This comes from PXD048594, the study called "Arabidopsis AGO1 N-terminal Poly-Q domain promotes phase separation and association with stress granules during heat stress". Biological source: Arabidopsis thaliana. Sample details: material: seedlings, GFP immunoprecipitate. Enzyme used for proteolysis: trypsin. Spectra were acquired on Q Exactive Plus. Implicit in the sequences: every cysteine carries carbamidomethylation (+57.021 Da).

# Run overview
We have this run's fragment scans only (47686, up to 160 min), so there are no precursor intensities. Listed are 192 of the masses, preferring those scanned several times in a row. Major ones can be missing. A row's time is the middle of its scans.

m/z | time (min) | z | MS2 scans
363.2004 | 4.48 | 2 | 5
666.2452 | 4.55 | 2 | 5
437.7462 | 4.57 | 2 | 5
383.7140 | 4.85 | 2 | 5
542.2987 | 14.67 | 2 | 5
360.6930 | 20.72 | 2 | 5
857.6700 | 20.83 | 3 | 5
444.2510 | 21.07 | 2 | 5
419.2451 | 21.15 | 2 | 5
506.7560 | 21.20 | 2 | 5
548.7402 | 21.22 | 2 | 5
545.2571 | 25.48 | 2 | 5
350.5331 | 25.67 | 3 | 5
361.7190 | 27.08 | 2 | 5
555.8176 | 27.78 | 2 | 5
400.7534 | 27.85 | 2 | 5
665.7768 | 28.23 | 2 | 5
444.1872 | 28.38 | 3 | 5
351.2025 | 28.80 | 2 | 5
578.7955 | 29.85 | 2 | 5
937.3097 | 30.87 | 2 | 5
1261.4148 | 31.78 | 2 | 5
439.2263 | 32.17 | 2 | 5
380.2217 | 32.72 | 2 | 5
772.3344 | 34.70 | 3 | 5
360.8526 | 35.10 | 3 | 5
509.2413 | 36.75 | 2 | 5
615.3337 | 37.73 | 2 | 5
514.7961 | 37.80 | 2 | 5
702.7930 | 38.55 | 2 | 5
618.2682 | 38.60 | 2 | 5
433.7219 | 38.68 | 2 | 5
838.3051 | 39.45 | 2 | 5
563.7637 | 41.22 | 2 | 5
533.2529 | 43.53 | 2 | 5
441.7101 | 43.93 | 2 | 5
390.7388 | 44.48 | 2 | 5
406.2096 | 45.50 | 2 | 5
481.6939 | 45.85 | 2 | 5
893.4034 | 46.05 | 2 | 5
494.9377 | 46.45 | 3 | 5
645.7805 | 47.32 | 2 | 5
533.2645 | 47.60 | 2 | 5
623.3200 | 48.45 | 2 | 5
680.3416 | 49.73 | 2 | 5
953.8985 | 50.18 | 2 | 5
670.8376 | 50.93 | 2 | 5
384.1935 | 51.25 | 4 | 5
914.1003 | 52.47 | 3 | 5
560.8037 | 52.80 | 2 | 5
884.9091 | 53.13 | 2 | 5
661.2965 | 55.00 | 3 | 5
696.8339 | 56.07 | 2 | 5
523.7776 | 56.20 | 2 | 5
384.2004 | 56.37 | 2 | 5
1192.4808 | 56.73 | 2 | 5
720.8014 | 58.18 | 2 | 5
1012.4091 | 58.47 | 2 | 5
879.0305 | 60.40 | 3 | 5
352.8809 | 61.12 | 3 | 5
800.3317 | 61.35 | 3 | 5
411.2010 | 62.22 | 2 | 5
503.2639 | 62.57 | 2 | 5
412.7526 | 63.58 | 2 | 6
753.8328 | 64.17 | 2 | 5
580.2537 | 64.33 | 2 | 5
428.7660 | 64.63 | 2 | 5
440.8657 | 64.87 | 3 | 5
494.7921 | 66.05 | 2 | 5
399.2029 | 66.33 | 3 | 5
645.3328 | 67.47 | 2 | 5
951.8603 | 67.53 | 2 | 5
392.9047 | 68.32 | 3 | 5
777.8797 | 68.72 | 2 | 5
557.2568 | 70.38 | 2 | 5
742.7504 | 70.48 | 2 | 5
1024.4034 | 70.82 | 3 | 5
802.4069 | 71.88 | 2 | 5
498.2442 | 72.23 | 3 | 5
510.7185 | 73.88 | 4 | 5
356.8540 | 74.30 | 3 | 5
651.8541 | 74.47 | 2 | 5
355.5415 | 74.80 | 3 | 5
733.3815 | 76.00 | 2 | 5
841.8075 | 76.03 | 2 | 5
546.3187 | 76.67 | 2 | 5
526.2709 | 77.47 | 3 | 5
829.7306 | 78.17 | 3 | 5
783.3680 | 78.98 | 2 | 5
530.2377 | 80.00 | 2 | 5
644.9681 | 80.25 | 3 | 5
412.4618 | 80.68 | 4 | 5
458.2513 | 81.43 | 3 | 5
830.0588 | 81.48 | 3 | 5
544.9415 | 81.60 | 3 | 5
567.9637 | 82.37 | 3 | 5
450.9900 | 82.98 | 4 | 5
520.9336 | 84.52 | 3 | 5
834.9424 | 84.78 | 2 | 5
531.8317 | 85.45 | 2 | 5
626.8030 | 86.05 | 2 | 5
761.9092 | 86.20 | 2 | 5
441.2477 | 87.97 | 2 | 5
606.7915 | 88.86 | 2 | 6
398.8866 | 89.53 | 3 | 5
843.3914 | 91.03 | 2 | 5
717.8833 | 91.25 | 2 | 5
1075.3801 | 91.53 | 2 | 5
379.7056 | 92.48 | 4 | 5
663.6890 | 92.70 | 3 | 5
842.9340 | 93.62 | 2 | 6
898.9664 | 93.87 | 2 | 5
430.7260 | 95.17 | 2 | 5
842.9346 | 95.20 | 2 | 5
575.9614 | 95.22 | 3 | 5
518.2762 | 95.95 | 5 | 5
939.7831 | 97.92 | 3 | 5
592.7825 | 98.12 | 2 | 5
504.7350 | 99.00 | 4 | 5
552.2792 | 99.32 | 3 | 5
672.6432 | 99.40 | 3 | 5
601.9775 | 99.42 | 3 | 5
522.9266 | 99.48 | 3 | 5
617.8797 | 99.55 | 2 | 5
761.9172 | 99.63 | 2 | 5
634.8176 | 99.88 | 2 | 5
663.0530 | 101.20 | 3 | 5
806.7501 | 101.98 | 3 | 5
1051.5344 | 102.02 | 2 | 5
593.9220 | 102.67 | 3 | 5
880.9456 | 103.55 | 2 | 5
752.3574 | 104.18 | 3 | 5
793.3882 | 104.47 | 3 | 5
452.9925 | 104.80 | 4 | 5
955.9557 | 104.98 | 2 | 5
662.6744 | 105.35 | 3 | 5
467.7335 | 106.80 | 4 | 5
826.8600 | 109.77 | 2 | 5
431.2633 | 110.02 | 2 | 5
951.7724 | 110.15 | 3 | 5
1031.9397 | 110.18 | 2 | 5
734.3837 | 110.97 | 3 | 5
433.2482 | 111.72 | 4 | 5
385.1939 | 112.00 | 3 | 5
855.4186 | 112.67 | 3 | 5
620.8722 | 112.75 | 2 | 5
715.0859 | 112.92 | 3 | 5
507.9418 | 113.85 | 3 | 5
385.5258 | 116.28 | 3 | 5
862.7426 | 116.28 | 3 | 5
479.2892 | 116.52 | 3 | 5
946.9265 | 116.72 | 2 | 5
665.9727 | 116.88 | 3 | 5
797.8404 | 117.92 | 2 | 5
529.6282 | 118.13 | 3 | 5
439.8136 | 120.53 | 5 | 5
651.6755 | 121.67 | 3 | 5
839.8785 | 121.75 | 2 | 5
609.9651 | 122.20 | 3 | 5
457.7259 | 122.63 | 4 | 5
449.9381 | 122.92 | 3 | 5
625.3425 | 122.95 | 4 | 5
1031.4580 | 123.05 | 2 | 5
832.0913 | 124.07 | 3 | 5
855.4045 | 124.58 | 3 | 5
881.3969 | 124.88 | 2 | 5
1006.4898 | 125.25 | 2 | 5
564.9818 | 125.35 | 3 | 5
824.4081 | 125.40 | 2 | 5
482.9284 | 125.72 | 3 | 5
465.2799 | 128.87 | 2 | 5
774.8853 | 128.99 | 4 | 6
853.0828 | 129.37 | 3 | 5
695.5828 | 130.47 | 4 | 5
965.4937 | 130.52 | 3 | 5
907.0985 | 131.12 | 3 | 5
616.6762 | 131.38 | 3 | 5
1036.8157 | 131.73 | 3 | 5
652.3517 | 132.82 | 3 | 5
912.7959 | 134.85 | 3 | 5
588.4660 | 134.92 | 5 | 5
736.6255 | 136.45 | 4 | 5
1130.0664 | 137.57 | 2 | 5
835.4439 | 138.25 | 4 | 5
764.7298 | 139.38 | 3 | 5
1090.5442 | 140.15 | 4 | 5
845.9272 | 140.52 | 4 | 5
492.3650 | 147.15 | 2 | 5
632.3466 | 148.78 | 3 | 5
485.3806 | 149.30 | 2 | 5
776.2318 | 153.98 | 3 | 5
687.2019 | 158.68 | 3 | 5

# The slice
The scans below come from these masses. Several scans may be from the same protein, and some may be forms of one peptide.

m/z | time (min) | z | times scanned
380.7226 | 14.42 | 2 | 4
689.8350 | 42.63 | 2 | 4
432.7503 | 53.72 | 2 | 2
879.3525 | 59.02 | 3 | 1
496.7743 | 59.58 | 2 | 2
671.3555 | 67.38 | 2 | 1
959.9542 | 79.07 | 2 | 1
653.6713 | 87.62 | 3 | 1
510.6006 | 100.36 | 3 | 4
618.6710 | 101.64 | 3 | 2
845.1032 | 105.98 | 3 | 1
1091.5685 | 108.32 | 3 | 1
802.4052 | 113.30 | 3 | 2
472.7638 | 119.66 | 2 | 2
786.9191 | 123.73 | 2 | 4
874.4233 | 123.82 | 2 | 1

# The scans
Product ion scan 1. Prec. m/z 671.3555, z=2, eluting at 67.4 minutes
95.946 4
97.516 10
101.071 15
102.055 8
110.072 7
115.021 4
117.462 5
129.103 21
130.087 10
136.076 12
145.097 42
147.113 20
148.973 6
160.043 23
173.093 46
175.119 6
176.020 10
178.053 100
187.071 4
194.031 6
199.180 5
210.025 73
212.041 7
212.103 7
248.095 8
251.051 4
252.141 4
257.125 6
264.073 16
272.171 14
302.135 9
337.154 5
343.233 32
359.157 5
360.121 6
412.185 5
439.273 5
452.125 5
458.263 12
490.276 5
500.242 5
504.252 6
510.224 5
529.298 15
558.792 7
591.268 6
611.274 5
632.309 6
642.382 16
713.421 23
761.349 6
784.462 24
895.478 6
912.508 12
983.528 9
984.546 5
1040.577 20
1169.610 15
Peptide: TAEGAQAALADPVK
Est. probability: 99%
Alternatives: none
Source protein: UBP1-associated protein 2C (UBA2C, Q9LKA4)
Peak annotations:
101.071 → Q immonium
102.055 → E immonium
129.103 → y1-H2O
130.087 → y1-NH3
145.097 → a2
147.113 → y1
173.093 → b2
187.071 → int EG
257.125 → int GAQ
302.135 → b3
343.233 → y3
359.157 → b4
412.185 → b5-H2O
458.263 → y4
529.298 → y5
611.274 → b7-H2O
642.382 → y6
713.421 → y7
784.462 → y8
912.508 → y9
1040.577 → y11
1169.610 → y12

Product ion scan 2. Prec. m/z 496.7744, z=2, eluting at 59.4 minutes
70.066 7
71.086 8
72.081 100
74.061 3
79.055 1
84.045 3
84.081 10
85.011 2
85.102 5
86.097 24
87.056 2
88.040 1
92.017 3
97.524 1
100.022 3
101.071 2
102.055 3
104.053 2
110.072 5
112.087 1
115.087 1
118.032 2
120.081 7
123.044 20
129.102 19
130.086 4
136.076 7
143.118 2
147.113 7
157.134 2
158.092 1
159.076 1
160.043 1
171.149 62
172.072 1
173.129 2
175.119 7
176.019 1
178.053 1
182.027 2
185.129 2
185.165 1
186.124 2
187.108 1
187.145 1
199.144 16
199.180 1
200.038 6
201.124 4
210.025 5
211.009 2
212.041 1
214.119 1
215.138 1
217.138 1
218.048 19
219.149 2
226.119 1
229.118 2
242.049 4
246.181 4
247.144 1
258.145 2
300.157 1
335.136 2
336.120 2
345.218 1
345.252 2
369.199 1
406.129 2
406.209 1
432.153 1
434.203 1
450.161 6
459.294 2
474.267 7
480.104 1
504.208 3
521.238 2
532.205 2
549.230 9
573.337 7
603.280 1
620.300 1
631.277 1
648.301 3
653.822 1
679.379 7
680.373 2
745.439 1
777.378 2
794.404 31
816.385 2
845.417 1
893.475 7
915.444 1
Peptide: VVDGYNVVK
Est. probability: 99%
Alternatives: none
Source protein: Peptidyl-prolyl cis-trans isomerase CYP19-3 (CYP19-3, Q38867)
Peak annotations:
72.081 → V immonium
84.081 → K-NH3 immonium
87.056 → N immonium
88.040 → D immonium
129.102 → y1-H2O
130.086 → y1-NH3
136.076 → Y immonium
147.113 → y1
171.149 → a2
186.124 → int NV-CO
199.144 → b2
214.119 → int NV
246.181 → y2
335.136 → int GYN
336.120 → int DGY
345.252 → y3
434.203 → int GYNV
450.161 → int DGYN
459.294 → y4
631.277 → b6-NH3
648.301 → b6
679.379 → y6
777.378 → y7-NH3
794.404 → y7
893.475 → y8

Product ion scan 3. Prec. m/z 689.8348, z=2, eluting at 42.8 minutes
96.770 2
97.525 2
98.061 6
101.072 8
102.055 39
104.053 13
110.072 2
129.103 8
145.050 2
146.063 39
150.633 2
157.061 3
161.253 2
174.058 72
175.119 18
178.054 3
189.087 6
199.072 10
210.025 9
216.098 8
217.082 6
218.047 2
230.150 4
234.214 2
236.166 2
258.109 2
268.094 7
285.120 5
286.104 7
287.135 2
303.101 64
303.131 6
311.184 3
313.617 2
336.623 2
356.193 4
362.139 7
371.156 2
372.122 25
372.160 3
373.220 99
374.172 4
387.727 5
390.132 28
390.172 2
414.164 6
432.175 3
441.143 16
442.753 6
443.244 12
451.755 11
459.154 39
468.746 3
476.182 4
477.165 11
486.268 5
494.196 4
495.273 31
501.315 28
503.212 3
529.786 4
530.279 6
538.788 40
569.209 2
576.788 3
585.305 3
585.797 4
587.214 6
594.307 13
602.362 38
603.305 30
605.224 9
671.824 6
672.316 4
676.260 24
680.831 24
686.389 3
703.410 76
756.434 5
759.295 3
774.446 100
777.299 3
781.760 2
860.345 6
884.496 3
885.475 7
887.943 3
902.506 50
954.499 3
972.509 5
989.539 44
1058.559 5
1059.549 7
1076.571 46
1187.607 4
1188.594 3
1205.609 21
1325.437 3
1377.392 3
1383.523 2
Peptide: (+42.01)-MESSQATTKPTR
Est. probability: 99%
Alternatives: none
Source protein: Probable histone H2A.5 (At5g27670, Q94F49)
Peak annotations:
101.072 → Q immonium
102.055 → E immonium
104.053 → M immonium
146.063 → a1
174.058 → b1
175.119 → y1
189.087 → int ES-CO
199.072 → int ES-H2O
216.098 → int SQ
217.082 → int ES
230.150 → int TK
285.120 → int SSQ-H2O
287.135 → int SQA
303.101 → b2
303.131 → int SSQ
356.193 → y3-NH3
362.139 → a3
372.122 → b3-H2O
373.220 → y3
387.727 → y7^2
390.132 → b3
432.175 → int ESSQ
442.753 → y8-H2O^2
443.244 → y8-NH3^2
451.755 → y8^2
459.154 → b4-H2O
477.165 → b4
486.268 → y9-H2O^2
495.273 → y9^2
501.315 → y4
529.786 → y10-H2O^2
530.279 → y10-NH3^2
538.788 → y10^2
587.214 → b5-H2O
594.307 → y11-H2O^2
602.362 → y5
603.305 → y11^2
605.224 → b5
676.260 → b6
680.831 → p-H2O^2
686.389 → y6-NH3
703.410 → y6
756.434 → y7-H2O
759.295 → b7-H2O
774.446 → y7
860.345 → b8-H2O
884.496 → y8-H2O
885.475 → y8-NH3
902.506 → y8
972.509 → y9-NH3
989.539 → y9
1058.559 → y10-H2O
1059.549 → y10-NH3
1076.571 → y10
1187.607 → y11-H2O
1188.594 → y11-NH3
1205.609 → y11

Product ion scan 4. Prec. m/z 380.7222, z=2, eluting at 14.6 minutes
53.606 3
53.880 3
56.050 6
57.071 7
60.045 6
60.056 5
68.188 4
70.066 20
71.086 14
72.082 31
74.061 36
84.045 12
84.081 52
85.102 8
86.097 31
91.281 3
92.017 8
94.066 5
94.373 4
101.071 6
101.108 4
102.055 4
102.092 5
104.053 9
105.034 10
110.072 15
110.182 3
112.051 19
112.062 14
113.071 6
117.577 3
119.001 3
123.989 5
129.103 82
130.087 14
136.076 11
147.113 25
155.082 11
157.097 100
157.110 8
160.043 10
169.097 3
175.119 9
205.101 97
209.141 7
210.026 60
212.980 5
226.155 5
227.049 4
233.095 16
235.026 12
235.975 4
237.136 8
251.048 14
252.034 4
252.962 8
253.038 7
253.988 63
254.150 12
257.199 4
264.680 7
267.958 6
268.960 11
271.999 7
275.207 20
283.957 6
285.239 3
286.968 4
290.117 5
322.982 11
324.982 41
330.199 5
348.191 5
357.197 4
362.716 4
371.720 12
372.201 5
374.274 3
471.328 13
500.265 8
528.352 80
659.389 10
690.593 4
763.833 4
Peptide: TMGPVKK
Est. probability: 99%
Alternatives: none
Source protein: Heat shock 70 kDa protein BIP1 (BIP1, Q9LKR3) (or a close relative)
Peak annotations:
70.066 → P immonium
72.082 → V immonium
74.061 → a1
84.081 → K-NH3 immonium
101.108 → K immonium
104.053 → M immonium
129.103 → y1-H2O
130.087 → y1-NH3
147.113 → y1
205.101 → a2
233.095 → b2
254.150 → int GPV
264.680 → y5^2
275.207 → y2
290.117 → b3
330.199 → y6^2
371.720 → p-H2O^2
374.274 → y3
471.328 → y4
528.352 → y5
659.389 → y6

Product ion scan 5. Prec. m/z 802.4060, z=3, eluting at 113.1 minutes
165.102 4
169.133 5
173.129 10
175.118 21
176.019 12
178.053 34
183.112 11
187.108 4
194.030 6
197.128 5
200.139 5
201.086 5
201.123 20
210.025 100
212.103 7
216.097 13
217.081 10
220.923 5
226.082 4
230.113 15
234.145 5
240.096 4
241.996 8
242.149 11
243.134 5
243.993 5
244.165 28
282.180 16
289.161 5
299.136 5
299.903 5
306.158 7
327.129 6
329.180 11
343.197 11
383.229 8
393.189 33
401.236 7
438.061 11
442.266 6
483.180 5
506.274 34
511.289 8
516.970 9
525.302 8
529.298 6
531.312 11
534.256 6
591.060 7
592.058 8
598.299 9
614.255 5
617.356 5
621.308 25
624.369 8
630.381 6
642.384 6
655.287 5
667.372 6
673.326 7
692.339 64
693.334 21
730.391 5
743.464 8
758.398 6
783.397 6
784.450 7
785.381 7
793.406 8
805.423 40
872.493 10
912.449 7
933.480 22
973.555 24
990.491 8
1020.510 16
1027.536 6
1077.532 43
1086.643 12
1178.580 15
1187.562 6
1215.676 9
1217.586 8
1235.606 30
Peptide: VTVTQLAASGNQGTGSQIADISMR
Est. probability: 99%
Alternatives: none
Source protein: UBP1-associated protein 2C (UBA2C, Q9LKA4)
Peak annotations:
173.129 → a2
175.118 → y1
183.112 → b2-H2O
201.123 → b2
212.103 → int TQ-H2O
230.113 → int TQ
242.149 → int QL
282.180 → b3-H2O
306.158 → y2
329.180 → int VTQ
343.197 → int TQL
383.229 → b4-H2O
393.189 → y3
401.236 → b4
442.266 → int VTQL
506.274 → y4
511.289 → b5-H2O
529.298 → b5
621.308 → y5
624.369 → b6-H2O
642.384 → b6
673.326 → y13-H2O^2
692.339 → y6
784.450 → b8
805.423 → y7
933.480 → y8
1020.510 → y9
1077.532 → y10
1178.580 → y11
1217.586 → y12-H2O
1235.606 → y12
Likely interfering peptide: GASSSELTEIVSTVPK [z=2] - b3 216.097, y2 244.165, y5 531.312, y6 630.381, y7 743.464, y9 973.555, y10 1086.643, y11 1215.676

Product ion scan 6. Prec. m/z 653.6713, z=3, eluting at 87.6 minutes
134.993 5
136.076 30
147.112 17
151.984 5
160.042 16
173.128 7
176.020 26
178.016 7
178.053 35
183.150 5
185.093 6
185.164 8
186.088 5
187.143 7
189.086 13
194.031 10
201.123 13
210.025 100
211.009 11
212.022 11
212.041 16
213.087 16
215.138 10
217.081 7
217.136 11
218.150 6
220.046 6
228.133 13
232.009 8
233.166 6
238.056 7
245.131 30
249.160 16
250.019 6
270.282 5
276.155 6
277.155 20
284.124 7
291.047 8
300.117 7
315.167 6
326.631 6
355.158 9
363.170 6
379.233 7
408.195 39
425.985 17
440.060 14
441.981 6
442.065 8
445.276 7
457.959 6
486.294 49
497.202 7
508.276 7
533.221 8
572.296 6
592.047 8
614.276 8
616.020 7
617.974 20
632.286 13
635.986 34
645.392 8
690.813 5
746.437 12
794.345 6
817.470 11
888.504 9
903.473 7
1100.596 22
Peptide: DTTGSAVVQPDAATSIQVAK
Est. probability: 99%
Alternatives: none
Source protein: Membrane protein of ER body-like protein (MEBL, Q8LPT3)
Peak annotations:
147.112 → y1
189.086 → a2
201.123 → y2-NH3
217.081 → b2
218.150 → y2
300.117 → b3-H2O
445.276 → y4
533.221 → b6
614.276 → b7-H2O
632.286 → b7
645.392 → y6
746.437 → y7
817.470 → y8
888.504 → y9
1100.596 → y11

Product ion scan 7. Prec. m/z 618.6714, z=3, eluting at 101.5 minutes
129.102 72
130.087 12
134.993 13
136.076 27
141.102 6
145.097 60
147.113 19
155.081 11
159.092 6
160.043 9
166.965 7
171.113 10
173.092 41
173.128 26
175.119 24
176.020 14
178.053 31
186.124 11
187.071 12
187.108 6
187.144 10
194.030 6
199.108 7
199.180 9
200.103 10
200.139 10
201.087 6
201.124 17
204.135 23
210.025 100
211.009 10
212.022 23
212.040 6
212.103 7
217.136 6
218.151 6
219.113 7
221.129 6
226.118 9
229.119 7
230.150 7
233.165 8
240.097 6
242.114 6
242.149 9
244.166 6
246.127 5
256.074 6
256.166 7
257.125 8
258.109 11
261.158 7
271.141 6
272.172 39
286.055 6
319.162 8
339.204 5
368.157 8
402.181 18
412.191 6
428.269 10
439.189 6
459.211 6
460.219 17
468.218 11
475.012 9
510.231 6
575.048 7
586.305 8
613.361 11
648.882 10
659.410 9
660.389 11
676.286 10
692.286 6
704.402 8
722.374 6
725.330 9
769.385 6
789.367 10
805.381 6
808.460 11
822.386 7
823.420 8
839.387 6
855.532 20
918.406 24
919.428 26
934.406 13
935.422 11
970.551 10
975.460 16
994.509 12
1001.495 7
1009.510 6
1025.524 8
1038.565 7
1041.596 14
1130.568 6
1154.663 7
Relative to scan 1, the neutral mass is about 512.30 Da heavier. The peaks in common include scan 1's b2 and y1. Shifted by that mass: that scan's y3 to 855.532 (y8 here), y4 to 970.551 (y9 here), y5 to 1041.596 (y10 here).
Peptide: TAEGAQAALADPVKVIDGK
Est. probability: 99%
Alternatives: none
Source protein: UBP1-associated protein 2C (UBA2C, Q9LKA4)
Peak annotations:
129.102 → y1-H2O
130.087 → y1-NH3
145.097 → a2
147.113 → y1
155.081 → b2-H2O
173.092 → b2
186.124 → y2-H2O
187.108 → y2-NH3
204.135 → y2
240.097 → int AEG-H2O
256.166 → int AAL
257.125 → int GAQ
258.109 → int AEG
271.141 → int AQA
319.162 → y3
428.269 → y8^2
613.361 → y12^2
648.882 → y13^2
659.410 → y6
704.402 → y14-NH3^2
855.532 → y8
970.551 → y9
1041.596 → y10

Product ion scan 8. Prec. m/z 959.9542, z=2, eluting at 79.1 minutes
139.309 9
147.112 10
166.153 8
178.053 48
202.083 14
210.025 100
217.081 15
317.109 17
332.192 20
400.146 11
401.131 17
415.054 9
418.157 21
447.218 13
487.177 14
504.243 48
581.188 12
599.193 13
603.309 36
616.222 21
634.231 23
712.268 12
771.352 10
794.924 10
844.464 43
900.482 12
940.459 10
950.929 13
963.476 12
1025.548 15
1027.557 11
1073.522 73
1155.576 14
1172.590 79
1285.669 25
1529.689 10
Peptide: SNDTSEIVNN(+0.98)GAIVGDGQK
Est. probability: 95%
Alternatives: none
Source protein: Membrane protein of ER body-like protein (MEBL, Q8LPT3)
Peak annotations:
147.112 → y1
202.083 → b2
217.081 → int DT
317.109 → b3
332.192 → y3
400.146 → b4-H2O
401.131 → b4-NH3
418.157 → b4
447.218 → y4
487.177 → b5-H2O
504.243 → y5
603.309 → y6
616.222 → b6-H2O
634.231 → b6
844.464 → y9
1073.522 → y11
1155.576 → y12-NH3
1172.590 → y12
1285.669 → y13

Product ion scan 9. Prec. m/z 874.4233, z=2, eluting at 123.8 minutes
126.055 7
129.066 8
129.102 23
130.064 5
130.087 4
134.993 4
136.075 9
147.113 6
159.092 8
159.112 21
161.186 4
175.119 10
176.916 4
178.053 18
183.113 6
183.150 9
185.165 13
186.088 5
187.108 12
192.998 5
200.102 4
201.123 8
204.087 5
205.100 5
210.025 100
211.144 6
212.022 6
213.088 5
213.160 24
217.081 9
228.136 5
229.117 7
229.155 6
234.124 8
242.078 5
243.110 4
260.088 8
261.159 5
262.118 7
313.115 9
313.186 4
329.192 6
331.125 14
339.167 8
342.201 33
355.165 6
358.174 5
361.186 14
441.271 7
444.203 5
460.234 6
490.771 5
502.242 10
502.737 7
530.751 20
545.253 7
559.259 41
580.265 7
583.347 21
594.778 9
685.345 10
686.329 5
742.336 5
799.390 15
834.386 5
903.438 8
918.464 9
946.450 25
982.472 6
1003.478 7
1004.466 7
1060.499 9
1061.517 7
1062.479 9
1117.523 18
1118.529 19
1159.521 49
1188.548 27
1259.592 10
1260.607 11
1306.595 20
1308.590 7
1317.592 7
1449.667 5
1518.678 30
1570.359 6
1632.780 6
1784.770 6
Peptide: LVEVFPDCEVVMGPR with an M+1 precursor
Est. probability: 90%
Alternatives: none
Source protein: DEAD-box ATP-dependent RNA helicase 50 (RH50, Q8GUG7)
Peak annotations:
175.119 → y1
185.165 → a2
213.160 → b2
329.192 → y3
342.201 → b3
441.271 → b4
460.234 → y4
580.265 → y10^2
1062.479 → y9
1159.521 → y10
1188.548 → b10
1306.595 → y11

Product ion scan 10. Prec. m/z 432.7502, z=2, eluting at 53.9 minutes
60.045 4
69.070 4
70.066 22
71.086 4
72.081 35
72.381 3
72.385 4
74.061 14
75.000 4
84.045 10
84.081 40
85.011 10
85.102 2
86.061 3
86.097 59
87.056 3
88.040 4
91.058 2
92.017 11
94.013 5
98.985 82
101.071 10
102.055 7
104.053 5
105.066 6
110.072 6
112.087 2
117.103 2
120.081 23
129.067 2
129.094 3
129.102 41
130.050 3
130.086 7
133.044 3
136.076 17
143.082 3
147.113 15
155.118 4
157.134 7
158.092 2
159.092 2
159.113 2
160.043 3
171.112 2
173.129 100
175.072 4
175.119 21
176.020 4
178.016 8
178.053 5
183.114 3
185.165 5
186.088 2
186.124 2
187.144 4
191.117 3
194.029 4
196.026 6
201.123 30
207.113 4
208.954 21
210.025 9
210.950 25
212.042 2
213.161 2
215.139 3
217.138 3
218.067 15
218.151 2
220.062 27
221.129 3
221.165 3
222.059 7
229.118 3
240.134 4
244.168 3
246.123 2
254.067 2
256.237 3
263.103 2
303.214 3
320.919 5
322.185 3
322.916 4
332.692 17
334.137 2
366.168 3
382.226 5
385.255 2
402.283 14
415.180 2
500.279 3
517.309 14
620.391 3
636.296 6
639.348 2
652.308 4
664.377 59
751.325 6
Peptide: TVFDVKR
Est. probability: 99%
Alternatives: none
Source protein: Heat shock 70 kDa protein BIP1 (BIP1, Q9LKR3) (or a close relative)
Peak annotations:
72.081 → V immonium
74.061 → a1
84.081 → K-NH3 immonium
88.040 → D immonium
112.087 → R-NH3 immonium
120.081 → F immonium
158.092 → y1-NH3
173.129 → a2
175.119 → y1
183.114 → b2-H2O
201.123 → b2
303.214 → y2
332.692 → y5^2
382.226 → y6^2
385.255 → y3-NH3
402.283 → y3
500.279 → y4-NH3
517.309 → y4
664.377 → y5

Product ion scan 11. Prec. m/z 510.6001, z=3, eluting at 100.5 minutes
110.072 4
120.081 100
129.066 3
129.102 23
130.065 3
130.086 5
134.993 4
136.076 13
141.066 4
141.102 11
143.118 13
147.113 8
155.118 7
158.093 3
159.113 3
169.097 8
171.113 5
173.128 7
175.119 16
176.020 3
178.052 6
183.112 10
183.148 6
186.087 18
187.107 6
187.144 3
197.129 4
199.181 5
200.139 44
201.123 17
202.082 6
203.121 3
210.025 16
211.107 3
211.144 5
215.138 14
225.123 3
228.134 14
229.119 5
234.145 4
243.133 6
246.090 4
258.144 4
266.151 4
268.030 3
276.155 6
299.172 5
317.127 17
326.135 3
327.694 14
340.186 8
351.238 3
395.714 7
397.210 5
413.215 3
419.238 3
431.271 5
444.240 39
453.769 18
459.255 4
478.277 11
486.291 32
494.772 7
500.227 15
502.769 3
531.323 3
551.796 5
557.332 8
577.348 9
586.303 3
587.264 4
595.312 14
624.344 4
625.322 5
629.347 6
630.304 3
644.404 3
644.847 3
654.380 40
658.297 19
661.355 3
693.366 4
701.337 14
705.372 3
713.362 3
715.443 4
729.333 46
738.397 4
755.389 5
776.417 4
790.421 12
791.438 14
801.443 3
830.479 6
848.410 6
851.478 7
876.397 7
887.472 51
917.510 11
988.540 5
Peptide: NIANMVPPFDQKR
Est. probability: 99%
Alternatives: none
Source protein: Beta carbonic anhydrase 4 (BCA4, Q94CE4)
Peak annotations:
120.081 → F immonium
158.093 → y1-NH3
175.119 → y1
200.139 → a2
211.107 → b2-NH3
228.134 → b2
299.172 → b3
317.127 → int ANM
395.714 → y6^2
413.215 → b4
431.271 → y3
444.240 → y7^2
693.366 → y5
713.362 → int PPFDQK
790.421 → y6
887.472 → y7

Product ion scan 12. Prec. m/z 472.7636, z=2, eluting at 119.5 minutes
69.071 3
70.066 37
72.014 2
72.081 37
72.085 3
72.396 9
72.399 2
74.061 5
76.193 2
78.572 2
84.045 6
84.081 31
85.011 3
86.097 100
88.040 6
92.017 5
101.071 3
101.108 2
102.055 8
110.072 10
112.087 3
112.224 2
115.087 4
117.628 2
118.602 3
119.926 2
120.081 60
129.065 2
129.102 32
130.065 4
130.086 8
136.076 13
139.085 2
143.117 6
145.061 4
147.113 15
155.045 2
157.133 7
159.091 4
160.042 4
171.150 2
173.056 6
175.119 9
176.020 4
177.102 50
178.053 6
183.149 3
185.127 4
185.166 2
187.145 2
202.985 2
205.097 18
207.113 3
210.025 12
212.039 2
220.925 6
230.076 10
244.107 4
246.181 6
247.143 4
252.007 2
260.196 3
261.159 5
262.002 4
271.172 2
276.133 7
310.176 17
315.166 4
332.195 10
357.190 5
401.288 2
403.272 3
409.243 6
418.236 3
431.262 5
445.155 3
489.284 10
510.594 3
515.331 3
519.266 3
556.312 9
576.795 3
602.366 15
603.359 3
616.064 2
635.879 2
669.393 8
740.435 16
Peptide: GFALFVYK
Est. probability: 99%
Alternatives: none
Source protein: UBP1-associated protein 2C (UBA2C, Q9LKA4)
Peak annotations:
72.081 → V immonium
84.081 → K-NH3 immonium
86.097 → L/I immonium
101.108 → K immonium
120.081 → F immonium
129.102 → y1-H2O
130.086 → y1-NH3
136.076 → Y immonium
147.113 → y1
157.133 → int AL-CO
177.102 → a2
185.127 → int AL
205.097 → b2
247.143 → int FV
261.159 → int LF
276.133 → b3
310.176 → y2
332.195 → int FAL
409.243 → y3
431.262 → int ALFV
556.312 → y4
669.393 → y5
740.435 → y6

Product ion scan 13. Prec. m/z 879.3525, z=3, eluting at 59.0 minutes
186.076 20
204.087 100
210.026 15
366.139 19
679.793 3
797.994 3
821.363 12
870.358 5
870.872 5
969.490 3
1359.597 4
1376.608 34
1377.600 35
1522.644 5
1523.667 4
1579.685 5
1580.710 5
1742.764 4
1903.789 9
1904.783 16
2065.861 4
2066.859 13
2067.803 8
Peptide: no confident match

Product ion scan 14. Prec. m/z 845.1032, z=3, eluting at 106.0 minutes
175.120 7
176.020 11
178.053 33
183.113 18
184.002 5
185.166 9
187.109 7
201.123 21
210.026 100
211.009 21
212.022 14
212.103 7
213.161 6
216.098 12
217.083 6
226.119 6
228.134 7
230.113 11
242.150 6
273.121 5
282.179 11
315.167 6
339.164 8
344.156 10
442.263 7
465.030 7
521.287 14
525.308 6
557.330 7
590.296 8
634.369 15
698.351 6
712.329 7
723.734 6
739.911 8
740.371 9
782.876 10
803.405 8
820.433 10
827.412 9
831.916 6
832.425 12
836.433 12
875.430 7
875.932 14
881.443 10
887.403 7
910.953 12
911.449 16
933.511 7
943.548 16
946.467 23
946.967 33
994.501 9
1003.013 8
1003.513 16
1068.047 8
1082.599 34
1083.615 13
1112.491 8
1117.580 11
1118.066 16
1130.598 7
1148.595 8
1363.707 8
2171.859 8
Relative to scan 5, this peptide measures about 128.09 Da heavier. The peaks in common include scan 5's b2. Moved by the same mass: that scan's y3 to 521.287 (y4 here), y4 to 634.369 (y5 here), y6 to 820.433 (y7 here), y7 to 933.511 (y8 here), y9 to 1148.595 (y10 here).
Peptide: VTVTQLAASGNQGTGSQIADISMRK
Est. probability: 99%
Alternatives: none
Source protein: UBP1-associated protein 2C (UBA2C, Q9LKA4)
Peak annotations:
183.113 → b2-H2O
201.123 → b2
212.103 → int AAS-H2O
216.098 → int ASG
230.113 → int AAS
273.121 → int GSQ
282.179 → b3-H2O
344.156 → int QGTG
521.287 → y4
634.369 → y5
803.405 → y15^2
820.433 → y7
831.916 → y16^2
875.430 → y17^2
875.932 → y17^2 M+1
910.953 → y18^2
911.449 → y18^2 M+1
933.511 → y8
946.467 → y19^2
946.967 → y19^2 M+1
994.501 → y20-NH3^2
1003.013 → y20^2
1003.513 → y20^2 M+1
1117.580 → y22^2
1130.598 → y10-H2O
1148.595 → y10
1363.707 → y13

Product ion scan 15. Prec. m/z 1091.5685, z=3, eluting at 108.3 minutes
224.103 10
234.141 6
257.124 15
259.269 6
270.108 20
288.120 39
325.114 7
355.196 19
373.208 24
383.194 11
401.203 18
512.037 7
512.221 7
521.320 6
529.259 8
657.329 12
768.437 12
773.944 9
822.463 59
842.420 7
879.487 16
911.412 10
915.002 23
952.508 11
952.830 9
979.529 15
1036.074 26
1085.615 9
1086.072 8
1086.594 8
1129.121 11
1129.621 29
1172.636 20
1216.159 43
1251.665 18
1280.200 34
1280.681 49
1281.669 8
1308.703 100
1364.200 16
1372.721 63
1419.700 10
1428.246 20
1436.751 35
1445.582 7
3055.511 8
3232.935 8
Peptide: ESAIQQGGASSSVLEANPPPRESIVPVVNPSR
Est. probability: 99%
Alternatives: none
Source protein: Membrane protein of ER body-like protein (MEBL, Q8LPT3)
Peak annotations:
257.124 → int QQ
270.108 → b3-H2O
288.120 → b3
373.208 → a4
383.194 → b4-H2O
401.203 → b4
529.259 → b5
657.329 → b6
768.437 → y7
773.944 → y14^2
822.463 → y15^2
879.487 → y16^2
911.412 → b10-H2O
915.002 → y17^2
979.529 → y18^2
1036.074 → y19^2
1085.615 → y20^2
1129.121 → y21^2
1172.636 → y22^2
1216.159 → y23^2
1251.665 → y24^2
1280.200 → y25^2
1308.703 → y26^2
1364.200 → y27-NH3^2
1372.721 → y27^2
1428.246 → y28-NH3^2
1436.751 → y28^2

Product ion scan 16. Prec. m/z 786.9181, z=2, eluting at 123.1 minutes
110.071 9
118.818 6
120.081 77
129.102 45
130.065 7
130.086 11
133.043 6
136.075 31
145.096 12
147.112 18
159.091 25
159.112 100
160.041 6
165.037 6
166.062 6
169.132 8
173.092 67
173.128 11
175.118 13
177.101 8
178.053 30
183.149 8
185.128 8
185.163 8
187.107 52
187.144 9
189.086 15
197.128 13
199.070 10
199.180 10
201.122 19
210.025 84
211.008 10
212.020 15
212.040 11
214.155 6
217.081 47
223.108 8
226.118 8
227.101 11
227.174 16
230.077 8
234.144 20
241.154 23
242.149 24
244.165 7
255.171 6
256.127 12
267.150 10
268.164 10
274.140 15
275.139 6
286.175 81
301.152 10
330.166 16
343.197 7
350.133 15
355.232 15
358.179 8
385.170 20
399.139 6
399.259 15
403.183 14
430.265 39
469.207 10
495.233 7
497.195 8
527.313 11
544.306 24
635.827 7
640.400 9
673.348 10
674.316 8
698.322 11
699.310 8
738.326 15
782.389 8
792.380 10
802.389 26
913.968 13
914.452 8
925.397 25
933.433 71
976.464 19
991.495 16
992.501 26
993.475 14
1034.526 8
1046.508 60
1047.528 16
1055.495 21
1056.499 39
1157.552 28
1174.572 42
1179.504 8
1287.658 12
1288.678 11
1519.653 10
Peptide: TALLQIMEENPVSK
Est. probability: 99%
Alternatives: none
Source protein: DEAD-box ATP-dependent RNA helicase 50 (RH50, Q8GUG7)
Peak annotations:
129.102 → y1-H2O
130.086 → y1-NH3
145.096 → a2
147.112 → y1
173.092 → b2
234.144 → y2
268.164 → b3-H2O
286.175 → b3
355.232 → int LLQ
399.259 → b4
430.265 → y4
527.313 → b5
544.306 → y5
640.400 → b6
673.348 → y6
802.389 → y7
933.433 → y8
1046.508 → y9
1157.552 → y10-NH3
1174.572 → y10
1287.658 → y11

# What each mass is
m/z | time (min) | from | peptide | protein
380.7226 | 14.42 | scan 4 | TMGPVKK | BIP1 (or a close relative)
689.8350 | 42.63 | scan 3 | (+42.01)-MESSQATTKPTR | At5g27670
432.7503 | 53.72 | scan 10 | TVFDVKR | BIP1 (or a close relative)
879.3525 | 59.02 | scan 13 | unknown | -
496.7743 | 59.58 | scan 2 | VVDGYNVVK | CYP19-3
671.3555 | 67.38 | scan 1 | TAEGAQAALADPVK | UBA2C
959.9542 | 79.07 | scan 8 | SNDTSEIVNN(+0.98)GAIVGDGQK | MEBL
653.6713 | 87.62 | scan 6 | DTTGSAVVQPDAATSIQVAK | MEBL
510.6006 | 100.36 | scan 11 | NIANMVPPFDQKR | BCA4
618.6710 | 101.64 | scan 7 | TAEGAQAALADPVKVIDGK | UBA2C
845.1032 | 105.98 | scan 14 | VTVTQLAASGNQGTGSQIADISMRK | UBA2C
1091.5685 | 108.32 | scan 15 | ESAIQQGGASSSVLEANPPPRESIVPVVNPSR | MEBL
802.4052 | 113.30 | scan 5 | VTVTQLAASGNQGTGSQIADISMR | UBA2C
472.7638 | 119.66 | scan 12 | GFALFVYK | UBA2C
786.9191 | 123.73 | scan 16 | TALLQIMEENPVSK | RH50
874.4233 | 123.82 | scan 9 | LVEVFPDCEVVMGPR with an M+1 precursor | RH50

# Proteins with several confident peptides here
- Scans 1, 5, 7, 12 and 14: 5 peptides of UBP1-associated protein 2C (UBA2C, Q9LKA4). These scans cover residues 144-168 and 209-235 of its 404 residues.
- Scans 4 and 10: 2 peptides of Heat shock 70 kDa protein BIP1 (BIP1, Q9LKR3). These scans cover residues 97-103 and 344-350 of its 669 residues. Each could also come from a close relative.
- Scans 6, 8 and 15: 3 peptides of Membrane protein of ER body-like protein (MEBL, Q8LPT3). These scans cover residues 329-360 and 369-407 of its 761 residues.
- Scans 9 and 16: 2 peptides of DEAD-box ATP-dependent RNA helicase 50 (RH50, Q8GUG7). These scans cover residues 576-590 and 624-637 of its 781 residues.